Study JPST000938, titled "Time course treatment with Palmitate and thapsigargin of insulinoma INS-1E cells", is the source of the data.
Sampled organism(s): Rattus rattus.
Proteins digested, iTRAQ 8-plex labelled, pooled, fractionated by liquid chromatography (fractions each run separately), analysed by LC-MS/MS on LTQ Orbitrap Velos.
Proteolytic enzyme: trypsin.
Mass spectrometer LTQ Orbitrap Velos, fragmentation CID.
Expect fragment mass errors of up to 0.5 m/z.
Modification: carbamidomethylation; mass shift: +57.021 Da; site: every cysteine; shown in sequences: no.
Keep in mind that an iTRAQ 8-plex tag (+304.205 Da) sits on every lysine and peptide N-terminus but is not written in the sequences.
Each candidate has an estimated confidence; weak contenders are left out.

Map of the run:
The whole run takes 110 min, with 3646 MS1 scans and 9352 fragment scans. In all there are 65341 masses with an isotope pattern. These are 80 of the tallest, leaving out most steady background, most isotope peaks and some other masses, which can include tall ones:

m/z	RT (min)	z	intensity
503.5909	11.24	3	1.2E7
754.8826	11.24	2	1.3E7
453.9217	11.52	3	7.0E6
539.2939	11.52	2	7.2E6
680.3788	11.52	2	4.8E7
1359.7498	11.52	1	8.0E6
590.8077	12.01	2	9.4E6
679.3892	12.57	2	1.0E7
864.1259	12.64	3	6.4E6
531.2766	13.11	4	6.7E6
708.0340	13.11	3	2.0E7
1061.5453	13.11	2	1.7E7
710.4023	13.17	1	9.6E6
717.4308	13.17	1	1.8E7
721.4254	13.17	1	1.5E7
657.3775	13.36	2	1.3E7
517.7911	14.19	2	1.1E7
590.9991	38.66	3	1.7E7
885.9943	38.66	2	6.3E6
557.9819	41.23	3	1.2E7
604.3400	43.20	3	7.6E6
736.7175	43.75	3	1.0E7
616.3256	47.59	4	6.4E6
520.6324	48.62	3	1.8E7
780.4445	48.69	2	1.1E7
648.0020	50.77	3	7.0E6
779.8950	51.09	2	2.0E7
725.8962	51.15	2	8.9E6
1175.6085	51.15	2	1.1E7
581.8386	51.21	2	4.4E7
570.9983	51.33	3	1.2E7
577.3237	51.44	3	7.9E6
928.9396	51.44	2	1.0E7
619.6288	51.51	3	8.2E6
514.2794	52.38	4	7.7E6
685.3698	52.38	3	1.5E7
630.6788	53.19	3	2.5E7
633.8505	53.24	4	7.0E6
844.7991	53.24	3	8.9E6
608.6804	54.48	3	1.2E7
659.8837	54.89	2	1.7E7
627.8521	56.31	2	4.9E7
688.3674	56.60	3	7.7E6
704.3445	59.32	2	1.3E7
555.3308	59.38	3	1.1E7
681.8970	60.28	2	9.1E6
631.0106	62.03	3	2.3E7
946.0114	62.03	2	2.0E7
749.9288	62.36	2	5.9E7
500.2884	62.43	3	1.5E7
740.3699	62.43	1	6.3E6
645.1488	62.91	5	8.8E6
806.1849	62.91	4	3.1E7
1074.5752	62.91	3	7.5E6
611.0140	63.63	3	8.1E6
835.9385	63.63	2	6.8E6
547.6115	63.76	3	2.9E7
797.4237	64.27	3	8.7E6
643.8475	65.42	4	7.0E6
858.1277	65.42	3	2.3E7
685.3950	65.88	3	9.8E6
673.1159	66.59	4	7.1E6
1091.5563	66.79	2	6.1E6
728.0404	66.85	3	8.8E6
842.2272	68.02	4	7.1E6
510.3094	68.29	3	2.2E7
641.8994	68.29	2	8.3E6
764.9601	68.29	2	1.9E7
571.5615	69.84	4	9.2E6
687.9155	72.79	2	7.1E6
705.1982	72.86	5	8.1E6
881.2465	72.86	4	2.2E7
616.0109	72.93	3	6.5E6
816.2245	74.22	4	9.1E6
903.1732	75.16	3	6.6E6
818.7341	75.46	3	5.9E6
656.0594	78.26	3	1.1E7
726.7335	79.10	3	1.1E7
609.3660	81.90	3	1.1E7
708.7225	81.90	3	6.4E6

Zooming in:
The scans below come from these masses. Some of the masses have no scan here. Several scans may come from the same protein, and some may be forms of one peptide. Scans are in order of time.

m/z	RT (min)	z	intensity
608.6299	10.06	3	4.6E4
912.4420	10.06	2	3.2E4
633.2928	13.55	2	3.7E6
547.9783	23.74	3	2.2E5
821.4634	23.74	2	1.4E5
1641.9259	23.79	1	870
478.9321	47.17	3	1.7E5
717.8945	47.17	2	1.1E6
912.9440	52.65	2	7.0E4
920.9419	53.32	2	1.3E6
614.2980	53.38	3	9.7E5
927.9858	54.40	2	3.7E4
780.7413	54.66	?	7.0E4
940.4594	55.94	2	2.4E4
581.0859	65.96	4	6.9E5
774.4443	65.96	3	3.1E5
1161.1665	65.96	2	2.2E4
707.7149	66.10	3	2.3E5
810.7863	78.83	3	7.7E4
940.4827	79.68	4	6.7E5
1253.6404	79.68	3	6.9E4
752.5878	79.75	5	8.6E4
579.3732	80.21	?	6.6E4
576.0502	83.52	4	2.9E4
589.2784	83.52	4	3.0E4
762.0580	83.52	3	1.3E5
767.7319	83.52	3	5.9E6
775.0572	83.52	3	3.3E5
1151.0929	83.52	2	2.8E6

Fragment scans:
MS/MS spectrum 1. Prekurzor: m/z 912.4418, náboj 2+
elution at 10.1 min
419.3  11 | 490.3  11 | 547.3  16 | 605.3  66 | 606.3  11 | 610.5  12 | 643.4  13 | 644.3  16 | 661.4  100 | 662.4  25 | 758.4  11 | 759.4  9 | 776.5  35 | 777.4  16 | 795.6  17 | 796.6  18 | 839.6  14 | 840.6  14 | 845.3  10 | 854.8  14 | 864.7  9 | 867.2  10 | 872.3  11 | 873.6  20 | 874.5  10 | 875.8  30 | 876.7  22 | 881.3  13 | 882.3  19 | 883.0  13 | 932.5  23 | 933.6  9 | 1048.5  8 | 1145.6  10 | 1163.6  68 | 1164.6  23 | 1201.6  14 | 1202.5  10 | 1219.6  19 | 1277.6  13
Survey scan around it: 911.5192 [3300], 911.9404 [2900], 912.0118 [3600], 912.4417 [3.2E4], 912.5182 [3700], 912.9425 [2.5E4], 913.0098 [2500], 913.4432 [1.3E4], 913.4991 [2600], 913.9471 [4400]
Assignments: y5 (547.3), y6 (661.4), y7 (776.5), y8 (932.5), y11 (1219.6), y11^2 (610.5), b1 (419.3), b2 (490.3), b3 (605.3), b5 (777.4), b7 (1048.5), b8 (1163.6), b9 (1277.6), y6-18 (643.4), y6-17 (644.3), y7-18 (758.4), y11-18 (1201.6), b8-18 (1145.6), b3 13C (606.3), y6 13C (662.4), y8 13C (933.6), b8 13C (1164.6)
Proposed peptide: NADTADRDNPSTSR (confidence 99%)

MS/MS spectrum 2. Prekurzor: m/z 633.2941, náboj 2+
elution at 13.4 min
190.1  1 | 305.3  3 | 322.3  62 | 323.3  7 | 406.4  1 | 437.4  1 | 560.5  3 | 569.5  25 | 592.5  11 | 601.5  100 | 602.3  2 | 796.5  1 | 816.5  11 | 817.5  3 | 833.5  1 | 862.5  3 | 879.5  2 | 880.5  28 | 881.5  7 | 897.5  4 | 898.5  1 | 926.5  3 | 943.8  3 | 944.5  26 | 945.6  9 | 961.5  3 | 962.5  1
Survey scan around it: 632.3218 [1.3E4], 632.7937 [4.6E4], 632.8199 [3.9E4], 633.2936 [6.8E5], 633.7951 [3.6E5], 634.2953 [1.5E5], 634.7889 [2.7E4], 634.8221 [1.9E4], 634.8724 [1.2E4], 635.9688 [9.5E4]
Assignments: y2 (322.3), y3 (437.4), b1 (406.4), b2 (569.5), b5 (944.5), y2-17 (305.3), b5-18 (926.5), b5 13C (945.6)
Proposed peptide: TM[+31.9898]MEDFR (confidence 75%); alternatively TMM[+31.9898]EDFR (confidence 15%)
Same sequence; the site is what is uncertain.

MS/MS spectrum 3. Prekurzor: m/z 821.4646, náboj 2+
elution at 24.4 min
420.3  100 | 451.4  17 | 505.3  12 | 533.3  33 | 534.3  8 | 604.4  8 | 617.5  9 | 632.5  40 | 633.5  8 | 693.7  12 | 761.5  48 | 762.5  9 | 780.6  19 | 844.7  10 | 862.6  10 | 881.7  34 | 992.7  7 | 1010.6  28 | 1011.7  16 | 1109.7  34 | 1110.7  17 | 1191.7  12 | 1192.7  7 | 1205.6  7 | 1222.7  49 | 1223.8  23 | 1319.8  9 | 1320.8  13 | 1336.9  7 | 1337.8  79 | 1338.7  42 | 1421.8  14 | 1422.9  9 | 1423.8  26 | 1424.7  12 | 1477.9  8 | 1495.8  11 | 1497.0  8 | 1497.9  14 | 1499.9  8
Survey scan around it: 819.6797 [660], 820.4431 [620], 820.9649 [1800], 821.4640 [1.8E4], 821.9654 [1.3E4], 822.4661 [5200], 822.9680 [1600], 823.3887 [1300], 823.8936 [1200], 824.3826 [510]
Assignments: y1 (451.4), y4 (780.6), y5 (881.7), y6 (1010.6), y7 (1109.7), y8 (1222.7), b1 (420.3), b2 (533.3), b3 (632.5), b4 (761.5), b5 (862.6), b8 (1191.7), y6-18 (992.7), y8-17 (1205.6), b5-18 (844.7), a2 (505.3), a3 (604.4), b2 13C (534.3), b3 13C (633.5), y6 13C (1011.7), y7 13C (1110.7), b8 13C (1192.7), y8 13C (1223.8)
Proposed peptide: DIVETSNQK (confidence 99%)

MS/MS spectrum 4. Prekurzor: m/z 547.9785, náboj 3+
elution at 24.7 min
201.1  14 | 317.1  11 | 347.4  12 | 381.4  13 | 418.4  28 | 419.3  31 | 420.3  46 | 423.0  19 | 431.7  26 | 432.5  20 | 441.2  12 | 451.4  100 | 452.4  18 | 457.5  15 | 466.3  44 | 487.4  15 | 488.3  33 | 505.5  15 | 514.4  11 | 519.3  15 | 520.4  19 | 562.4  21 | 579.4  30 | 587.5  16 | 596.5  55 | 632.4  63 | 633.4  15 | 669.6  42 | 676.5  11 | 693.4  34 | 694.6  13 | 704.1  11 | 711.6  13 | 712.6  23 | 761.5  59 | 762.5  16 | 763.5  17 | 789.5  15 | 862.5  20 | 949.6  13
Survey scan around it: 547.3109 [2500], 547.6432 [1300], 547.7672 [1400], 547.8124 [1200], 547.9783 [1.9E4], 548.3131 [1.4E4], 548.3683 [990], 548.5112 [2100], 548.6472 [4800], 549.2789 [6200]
The same neutral mass as scan 3, in a different charge state and at about the same time. Recurring here: scan 3's b1, b3, b4, b5 and y1.
Assignments: y1 (451.4), y2 (579.4), y3 (693.4), y3^2 (347.4), y5^2 (441.2), b1 (420.3), b3 (632.4), b4 (761.5), b4^2 (381.4), b5 (862.5), b5^2 (431.7), b6 (949.6), b8^2 (596.5), y2-17 (562.4), y3-17 (676.5), y4-17 (763.5), b5-18^2 (423.0), b6-18^2 (466.3), b8-18^2 (587.5), y1 13C (452.4), b3 13C (633.4), b4 13C (762.5)
Proposed peptide: DIVETSNQK (confidence 99%)

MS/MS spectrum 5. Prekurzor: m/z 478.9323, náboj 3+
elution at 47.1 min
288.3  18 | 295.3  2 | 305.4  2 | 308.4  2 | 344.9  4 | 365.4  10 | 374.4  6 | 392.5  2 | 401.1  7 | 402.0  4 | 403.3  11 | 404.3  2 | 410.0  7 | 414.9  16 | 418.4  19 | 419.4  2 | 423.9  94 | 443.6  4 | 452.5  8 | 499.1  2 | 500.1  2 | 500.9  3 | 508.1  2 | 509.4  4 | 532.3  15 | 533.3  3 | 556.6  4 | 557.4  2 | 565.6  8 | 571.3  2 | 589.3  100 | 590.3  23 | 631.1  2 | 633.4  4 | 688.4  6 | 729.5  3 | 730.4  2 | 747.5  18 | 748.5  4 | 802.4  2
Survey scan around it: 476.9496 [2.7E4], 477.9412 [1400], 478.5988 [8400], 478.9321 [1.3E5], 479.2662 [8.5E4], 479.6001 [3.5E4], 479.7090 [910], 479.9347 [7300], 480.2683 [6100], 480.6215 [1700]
Assignments: y2 (288.3), y3 (403.3), y4 (532.3), y5 (589.3), y6 (688.4), y6^2 (344.9), y7 (802.4), y10^2 (509.4), b1 (418.4), b4 (633.4), b5 (747.5), b5^2 (374.4), b6^2 (423.9), b5-18 (729.5), b5-18^2 (365.4), b6-18^2 (414.9), y3 13C (404.3), b1 13C (419.4), y4 13C (533.3), y5 13C (590.3), b5 13C (748.5)
Proposed peptide: IGGTNVGEDIR (confidence 99%)

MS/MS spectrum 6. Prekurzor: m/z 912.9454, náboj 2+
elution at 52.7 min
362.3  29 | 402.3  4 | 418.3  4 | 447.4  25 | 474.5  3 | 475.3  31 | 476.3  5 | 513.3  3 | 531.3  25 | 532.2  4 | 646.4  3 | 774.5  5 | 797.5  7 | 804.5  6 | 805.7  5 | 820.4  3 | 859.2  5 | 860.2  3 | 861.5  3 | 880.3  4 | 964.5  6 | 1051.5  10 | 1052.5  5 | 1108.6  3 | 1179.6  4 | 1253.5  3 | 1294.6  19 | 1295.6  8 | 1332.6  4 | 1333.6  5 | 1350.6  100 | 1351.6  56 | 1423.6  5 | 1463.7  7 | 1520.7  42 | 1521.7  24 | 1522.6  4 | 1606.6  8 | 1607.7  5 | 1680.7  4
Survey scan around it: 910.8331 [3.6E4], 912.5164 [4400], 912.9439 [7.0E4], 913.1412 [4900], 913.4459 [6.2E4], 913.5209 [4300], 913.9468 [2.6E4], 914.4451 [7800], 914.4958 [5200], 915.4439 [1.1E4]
Assignments: y3 (402.3), y4 (531.3), y5 (646.4), y7 (804.5), y8 (964.5), y9 (1051.5), y10 (1253.5), y11 (1350.6), y12 (1463.7), b1 (362.3), b2 (475.3), b4 (774.5), b5 (861.5), b7 (1108.6), b8 (1179.6), b9 (1294.6), b10 (1423.6), y4-18 (513.3), y11-18 (1332.6), y11-17 (1333.6), a2 (447.4), b2 13C (476.3), y4 13C (532.2), y9 13C (1052.5), b9 13C (1295.6), y11 13C (1351.6)
Proposed peptide: GLPW[+15.9949]SCSADEVQR (confidence 80%); alternatively GLP[+15.9949]WSCSADEVQR (confidence 5%)
Same sequence; the site is what is uncertain.

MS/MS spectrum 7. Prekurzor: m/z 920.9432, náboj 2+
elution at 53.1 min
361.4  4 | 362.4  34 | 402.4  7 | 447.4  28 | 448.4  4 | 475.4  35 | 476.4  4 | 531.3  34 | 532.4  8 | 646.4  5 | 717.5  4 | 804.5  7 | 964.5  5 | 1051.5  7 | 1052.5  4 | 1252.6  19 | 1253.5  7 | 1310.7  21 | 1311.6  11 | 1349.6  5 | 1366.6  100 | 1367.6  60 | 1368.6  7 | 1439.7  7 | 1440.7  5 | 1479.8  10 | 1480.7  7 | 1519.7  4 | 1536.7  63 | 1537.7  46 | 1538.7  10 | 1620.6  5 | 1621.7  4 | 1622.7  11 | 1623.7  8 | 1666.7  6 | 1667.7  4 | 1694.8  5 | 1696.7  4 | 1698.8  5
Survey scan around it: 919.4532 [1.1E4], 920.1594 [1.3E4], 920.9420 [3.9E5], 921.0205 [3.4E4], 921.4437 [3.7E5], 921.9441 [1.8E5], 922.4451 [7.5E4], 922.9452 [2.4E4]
Assignments: y3 (402.4), y4 (531.3), y5 (646.4), y6 (717.5), y7 (804.5), y8 (964.5), y9 (1051.5), y11 (1366.6), y12 (1479.8), b1 (362.4), b2 (475.4), b9 (1310.7), b10 (1439.7), b12 (1666.7), y10-17 (1252.6), y11-17 (1349.6), a2 (447.4), b2 13C (476.4), y4 13C (532.4), y9 13C (1052.5), y10-17 13C (1253.5), b9 13C (1311.6), y11 13C (1367.6), b10 13C (1440.7), y12 13C (1480.7), b12 13C (1667.7)
Proposed peptide: GLPW[+31.9898]SCSADEVQR (confidence 90%)

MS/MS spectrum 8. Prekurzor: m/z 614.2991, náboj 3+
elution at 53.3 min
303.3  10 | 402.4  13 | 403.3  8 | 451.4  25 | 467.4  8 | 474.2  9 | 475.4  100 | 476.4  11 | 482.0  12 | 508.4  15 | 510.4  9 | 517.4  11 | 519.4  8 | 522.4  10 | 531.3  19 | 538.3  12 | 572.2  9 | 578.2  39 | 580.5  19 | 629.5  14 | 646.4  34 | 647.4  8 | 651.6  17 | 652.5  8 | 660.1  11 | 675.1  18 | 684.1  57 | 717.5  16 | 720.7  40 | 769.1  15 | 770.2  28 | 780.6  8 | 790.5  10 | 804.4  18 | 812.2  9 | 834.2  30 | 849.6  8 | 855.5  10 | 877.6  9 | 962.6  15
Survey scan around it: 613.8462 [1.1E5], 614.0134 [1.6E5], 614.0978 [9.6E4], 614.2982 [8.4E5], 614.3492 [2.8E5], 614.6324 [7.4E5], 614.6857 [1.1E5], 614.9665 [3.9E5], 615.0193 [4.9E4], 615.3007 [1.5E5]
The same neutral mass as scan 7, in a different charge state and at about the same time. The peaks in common include that scan's b2, y3, y4, y5, y6 and y7.
Assignments: y2 (303.3), y3 (402.4), y4 (531.3), y5 (646.4), y6 (717.5), y7 (804.4), y11^2 (684.1), b2 (475.4), b4 (790.5), b5 (877.6), b6^2 (519.4), b10^2 (720.7), b11^2 (770.2), b12^2 (834.2), y9-18^2 (517.4), b6-18^2 (510.4), a5 (849.6), b2 13C (476.4), y5 13C (647.4)
Proposed peptide: GLPW[+31.9898]SCSADEVQR (confidence 90%)

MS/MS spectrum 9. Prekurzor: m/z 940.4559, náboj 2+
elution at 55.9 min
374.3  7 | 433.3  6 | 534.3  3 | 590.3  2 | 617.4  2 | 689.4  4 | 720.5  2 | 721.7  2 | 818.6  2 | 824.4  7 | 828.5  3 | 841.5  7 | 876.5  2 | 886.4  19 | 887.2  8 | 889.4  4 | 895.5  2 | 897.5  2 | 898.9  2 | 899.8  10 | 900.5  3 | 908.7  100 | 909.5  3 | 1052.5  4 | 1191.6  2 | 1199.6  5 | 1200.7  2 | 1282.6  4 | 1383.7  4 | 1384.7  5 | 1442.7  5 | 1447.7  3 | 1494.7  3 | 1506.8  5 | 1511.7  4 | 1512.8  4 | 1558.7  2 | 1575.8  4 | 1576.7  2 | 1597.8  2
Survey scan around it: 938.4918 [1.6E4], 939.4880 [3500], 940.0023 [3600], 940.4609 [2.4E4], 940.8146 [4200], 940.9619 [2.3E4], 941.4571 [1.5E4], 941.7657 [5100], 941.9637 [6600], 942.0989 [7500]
Assignments: y3 (374.3), y5 (590.3), y6 (689.4), y8 (889.4), y9 (1052.5), y10 (1199.6), y12 (1447.7), b1 (433.3), b2 (534.3), b4 (828.5), b7 (1191.6), b10 (1506.8), y10 13C (1200.7)
Proposed peptide: QTM[+15.9949]FYAEVTDAQR (confidence 90%)

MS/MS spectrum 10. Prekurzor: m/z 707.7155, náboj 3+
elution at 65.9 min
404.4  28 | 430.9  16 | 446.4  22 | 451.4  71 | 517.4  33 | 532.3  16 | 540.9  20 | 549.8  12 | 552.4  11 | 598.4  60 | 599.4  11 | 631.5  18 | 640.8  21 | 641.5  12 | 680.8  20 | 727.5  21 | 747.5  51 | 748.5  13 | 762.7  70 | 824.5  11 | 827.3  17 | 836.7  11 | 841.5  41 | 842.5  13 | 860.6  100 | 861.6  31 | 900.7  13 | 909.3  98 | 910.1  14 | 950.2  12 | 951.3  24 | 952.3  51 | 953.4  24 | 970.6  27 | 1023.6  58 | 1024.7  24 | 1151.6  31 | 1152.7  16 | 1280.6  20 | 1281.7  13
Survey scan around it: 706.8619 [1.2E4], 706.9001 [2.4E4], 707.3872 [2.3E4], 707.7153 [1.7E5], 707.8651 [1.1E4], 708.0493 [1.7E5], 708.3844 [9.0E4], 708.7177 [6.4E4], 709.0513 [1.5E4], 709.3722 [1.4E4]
Assignments: y1 (451.4), y2 (598.4), y3 (727.5), y4 (841.5), y5 (970.6), y6^2 (549.8), y7^2 (631.5), b1 (404.4), b2 (517.4), b4 (747.5), b5 (860.6), b5^2 (430.9), b6 (1023.6), b7 (1151.6), b8^2 (640.8), b10^2 (762.7), y4-17 (824.5), y6-18^2 (540.9), y2 13C (599.4), b4 13C (748.5), y4 13C (842.5), b5 13C (861.6), b6 13C (1024.7), b7 13C (1152.7)
Proposed peptide: VITELYQENEM[+15.9949]K (confidence 99%)

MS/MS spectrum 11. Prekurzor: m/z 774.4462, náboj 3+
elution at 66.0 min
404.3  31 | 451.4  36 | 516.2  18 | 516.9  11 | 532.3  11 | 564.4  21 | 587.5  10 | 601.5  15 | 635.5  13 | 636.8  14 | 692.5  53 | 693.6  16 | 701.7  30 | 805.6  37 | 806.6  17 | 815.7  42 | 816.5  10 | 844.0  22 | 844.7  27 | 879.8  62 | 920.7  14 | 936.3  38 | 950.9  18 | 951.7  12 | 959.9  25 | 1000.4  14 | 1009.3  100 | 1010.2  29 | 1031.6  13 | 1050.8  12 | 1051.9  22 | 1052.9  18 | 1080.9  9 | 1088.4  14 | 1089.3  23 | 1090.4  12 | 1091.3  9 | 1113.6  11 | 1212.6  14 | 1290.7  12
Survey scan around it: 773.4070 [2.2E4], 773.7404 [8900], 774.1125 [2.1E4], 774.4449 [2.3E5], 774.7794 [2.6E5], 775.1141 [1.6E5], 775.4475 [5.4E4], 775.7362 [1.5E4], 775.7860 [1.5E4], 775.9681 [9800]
Assignments: y1 (451.4), y2 (564.4), y3 (635.5), y4 (692.5), y5 (805.6), y6 (920.7), y10 (1290.7), y15^2 (959.9), b1 (404.3), b2 (532.3), b6 (1031.6), b8^2 (601.5), b10^2 (701.7), b12^2 (815.7), b13^2 (844.0), b14^2 (879.8), b15^2 (936.3), b9^2 or y10-18^2 (636.8), y4 13C (693.6), y5 13C (806.6)
Proposed peptide: VQVERDGLAEDLGALK (confidence 99%)

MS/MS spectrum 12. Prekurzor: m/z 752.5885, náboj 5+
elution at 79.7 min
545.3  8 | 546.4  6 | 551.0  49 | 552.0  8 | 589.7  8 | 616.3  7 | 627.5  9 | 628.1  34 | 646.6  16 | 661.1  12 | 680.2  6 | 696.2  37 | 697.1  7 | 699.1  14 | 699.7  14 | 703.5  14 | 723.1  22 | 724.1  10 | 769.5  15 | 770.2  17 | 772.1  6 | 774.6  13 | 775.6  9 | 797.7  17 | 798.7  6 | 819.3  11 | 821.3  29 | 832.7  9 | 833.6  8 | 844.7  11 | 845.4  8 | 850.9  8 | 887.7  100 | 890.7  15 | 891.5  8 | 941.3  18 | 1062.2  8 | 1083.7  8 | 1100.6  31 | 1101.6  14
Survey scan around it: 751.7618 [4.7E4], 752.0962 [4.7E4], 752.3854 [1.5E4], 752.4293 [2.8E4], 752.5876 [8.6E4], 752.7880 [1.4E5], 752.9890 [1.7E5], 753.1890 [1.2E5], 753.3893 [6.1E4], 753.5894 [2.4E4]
Assignments: y5 (545.3), y6 (616.3), y7 (703.5), y11 (1100.6), y11^2 (551.0), y15^2 (797.7), y17^2 (890.7), y20^2 (1062.2), b9^2 (646.6), b10^2 (696.2), b11^2 (769.5), b12^2 (819.3), b14^2 (941.3), b17^2 (1083.7), b17^3 (723.1), b18^3 (772.1), b20^3 (844.7), y8 or y16^2 (832.7), y11 13C (1101.6)
Proposed peptide: RLHLGIPEAVFVEDVDAFM[+15.9949]AQPGNESADAALR (confidence 99%)

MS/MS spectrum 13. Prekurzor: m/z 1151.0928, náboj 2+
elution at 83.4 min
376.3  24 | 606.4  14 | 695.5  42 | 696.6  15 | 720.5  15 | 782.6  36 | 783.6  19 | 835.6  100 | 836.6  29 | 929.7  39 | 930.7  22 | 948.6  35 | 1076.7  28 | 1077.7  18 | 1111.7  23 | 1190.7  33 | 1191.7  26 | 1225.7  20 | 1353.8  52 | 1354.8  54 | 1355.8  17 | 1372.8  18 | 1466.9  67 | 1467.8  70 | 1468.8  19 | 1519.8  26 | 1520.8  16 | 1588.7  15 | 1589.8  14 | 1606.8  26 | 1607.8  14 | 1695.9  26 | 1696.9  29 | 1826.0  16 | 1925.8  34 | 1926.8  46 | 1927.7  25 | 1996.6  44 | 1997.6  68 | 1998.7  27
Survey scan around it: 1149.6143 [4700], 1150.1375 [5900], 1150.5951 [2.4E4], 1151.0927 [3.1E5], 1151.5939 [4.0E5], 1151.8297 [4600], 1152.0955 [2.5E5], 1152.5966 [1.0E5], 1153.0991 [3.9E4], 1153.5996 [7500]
Assignments: y6 (695.5), y7 (782.6), y8 (929.7), y9 (1076.7), y10 (1190.7), y11 (1353.8), y12 (1466.9), y14 (1695.9), b1 (376.3), b3 (606.4), b4 (720.5), b5 (835.6), b6 (948.6), b7 (1111.7), b8 (1225.7), b9 (1372.8), b10 (1519.8), b11 (1606.8), b9-18 (1354.8), b11-18 (1588.7), y6 13C (696.6), y7 13C (783.6), b5 13C (836.6), y9 13C (1077.7), y10 13C (1191.7), y12 13C (1467.8), b10 13C (1520.8), b11-18 13C (1589.8), b11 13C (1607.8), y14 13C (1696.9)
Proposed peptide: ATENDIYNFFSPLNPVR (confidence 99%)

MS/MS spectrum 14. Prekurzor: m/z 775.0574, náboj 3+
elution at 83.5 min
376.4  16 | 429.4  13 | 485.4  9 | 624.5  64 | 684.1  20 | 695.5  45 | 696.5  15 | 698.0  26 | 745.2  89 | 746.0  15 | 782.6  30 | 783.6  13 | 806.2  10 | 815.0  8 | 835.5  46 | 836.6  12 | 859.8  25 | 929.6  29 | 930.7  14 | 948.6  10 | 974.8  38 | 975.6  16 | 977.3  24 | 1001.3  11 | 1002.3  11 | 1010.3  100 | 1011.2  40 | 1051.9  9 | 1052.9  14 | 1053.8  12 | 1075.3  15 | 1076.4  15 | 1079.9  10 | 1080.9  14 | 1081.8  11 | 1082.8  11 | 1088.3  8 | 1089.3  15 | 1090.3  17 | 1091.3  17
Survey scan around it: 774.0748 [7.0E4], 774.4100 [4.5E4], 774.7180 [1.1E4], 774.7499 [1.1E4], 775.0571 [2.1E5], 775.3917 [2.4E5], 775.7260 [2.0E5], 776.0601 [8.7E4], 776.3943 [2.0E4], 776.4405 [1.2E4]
Assignments: no ion series assigned
Proposed peptide: no peptide assigned

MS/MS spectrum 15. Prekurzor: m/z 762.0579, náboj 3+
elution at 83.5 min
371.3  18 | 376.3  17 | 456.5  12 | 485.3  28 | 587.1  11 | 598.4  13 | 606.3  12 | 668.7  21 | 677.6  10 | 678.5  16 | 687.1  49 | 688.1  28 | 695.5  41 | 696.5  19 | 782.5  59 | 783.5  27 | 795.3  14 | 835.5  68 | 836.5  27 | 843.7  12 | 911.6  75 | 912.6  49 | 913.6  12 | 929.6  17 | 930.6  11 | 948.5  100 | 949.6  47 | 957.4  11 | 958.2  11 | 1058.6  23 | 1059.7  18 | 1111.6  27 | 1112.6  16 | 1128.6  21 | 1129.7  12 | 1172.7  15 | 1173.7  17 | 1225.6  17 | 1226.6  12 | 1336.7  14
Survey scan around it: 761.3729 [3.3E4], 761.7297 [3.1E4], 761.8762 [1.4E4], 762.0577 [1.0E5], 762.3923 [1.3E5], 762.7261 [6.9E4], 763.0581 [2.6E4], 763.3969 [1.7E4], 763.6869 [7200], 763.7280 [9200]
Assignments: no ion series assigned
Proposed peptide: unassigned

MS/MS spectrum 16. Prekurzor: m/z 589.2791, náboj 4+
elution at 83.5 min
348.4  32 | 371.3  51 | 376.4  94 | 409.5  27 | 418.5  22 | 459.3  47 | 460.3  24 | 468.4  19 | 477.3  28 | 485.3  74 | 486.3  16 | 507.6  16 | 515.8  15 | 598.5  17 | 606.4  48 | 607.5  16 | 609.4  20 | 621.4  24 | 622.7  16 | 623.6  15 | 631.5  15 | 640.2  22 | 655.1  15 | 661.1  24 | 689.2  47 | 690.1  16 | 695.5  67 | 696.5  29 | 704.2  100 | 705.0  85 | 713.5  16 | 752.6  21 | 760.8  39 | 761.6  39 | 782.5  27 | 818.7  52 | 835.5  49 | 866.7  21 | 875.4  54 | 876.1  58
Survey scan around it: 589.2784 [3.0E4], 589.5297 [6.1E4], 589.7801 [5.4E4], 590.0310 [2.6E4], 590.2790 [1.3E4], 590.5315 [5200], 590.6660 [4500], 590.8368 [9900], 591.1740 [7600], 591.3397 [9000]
Assignments: no ion series assigned
Proposed peptide: no confident match

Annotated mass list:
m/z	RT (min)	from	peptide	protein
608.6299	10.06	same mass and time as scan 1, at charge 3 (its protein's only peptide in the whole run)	NADTADRDNPSTSR	Uap1l1 (rests on one peptide)
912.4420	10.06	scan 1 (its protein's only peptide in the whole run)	NADTADRDNPSTSR	Uap1l1 (rests on one peptide)
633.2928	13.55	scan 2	TM[+31.9898]MEDFR (site uncertain)	Eif3b
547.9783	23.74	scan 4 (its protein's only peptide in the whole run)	DIVETSNQK	Cmtr1 (rests on one peptide)
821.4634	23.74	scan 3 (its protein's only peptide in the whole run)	DIVETSNQK	Cmtr1 (rests on one peptide)
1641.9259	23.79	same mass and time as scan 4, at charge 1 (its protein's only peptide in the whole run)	DIVETSNQK	Cmtr1 (rests on one peptide)
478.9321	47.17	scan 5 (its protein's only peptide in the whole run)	IGGTNVGEDIR	Eif4a3 (rests on one peptide)
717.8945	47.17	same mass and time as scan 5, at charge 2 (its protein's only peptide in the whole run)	IGGTNVGEDIR	Eif4a3 (rests on one peptide)
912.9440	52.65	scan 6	GLPW[+15.9949]SCSADEVQR (site uncertain)	Hnrnph1
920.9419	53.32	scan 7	GLPW[+31.9898]SCSADEVQR	Hnrnph1
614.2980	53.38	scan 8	GLPW[+31.9898]SCSADEVQR	Hnrnph1
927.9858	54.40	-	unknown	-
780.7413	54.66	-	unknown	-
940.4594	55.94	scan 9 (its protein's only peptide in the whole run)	QTM[+15.9949]FYAEVTDAQR	Nudt14 (rests on one peptide)
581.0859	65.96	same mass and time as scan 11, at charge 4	VQVERDGLAEDLGALK	Prph
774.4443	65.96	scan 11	VQVERDGLAEDLGALK	Prph
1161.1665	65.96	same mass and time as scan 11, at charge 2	VQVERDGLAEDLGALK	Prph
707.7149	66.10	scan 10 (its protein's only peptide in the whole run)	VITELYQENEM[+15.9949]K	Mia2 (rests on one peptide)
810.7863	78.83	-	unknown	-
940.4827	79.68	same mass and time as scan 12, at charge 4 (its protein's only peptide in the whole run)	RLHLGIPEAVFVEDVDAFM[+15.9949]AQPGNESADAALR	Vbp1 (rests on one peptide)
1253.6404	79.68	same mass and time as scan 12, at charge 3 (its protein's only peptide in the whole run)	RLHLGIPEAVFVEDVDAFM[+15.9949]AQPGNESADAALR	Vbp1 (rests on one peptide)
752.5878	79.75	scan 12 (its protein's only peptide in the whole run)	RLHLGIPEAVFVEDVDAFM[+15.9949]AQPGNESADAALR	Vbp1 (rests on one peptide)
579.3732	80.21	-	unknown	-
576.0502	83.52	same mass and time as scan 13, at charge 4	ATENDIYNFFSPLNPVR	Hnrnph1 (or a close relative)
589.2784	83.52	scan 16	unknown	-
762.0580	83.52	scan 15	unknown	-
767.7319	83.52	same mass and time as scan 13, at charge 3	ATENDIYNFFSPLNPVR	Hnrnph1 (or a close relative)
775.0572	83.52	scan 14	unknown	-
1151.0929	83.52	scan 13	ATENDIYNFFSPLNPVR	Hnrnph1 (or a close relative)

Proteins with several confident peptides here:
- Scans 6, 7, 8 and 13: 2 peptides of Heterogeneous nuclear ribonucleoprotein H (Hnrnph1, Q8VHV7, Rattus norvegicus). These scans cover residues 17-29 and 300-316 of its 449 residues. 1 of the peptides could also come from a close relative.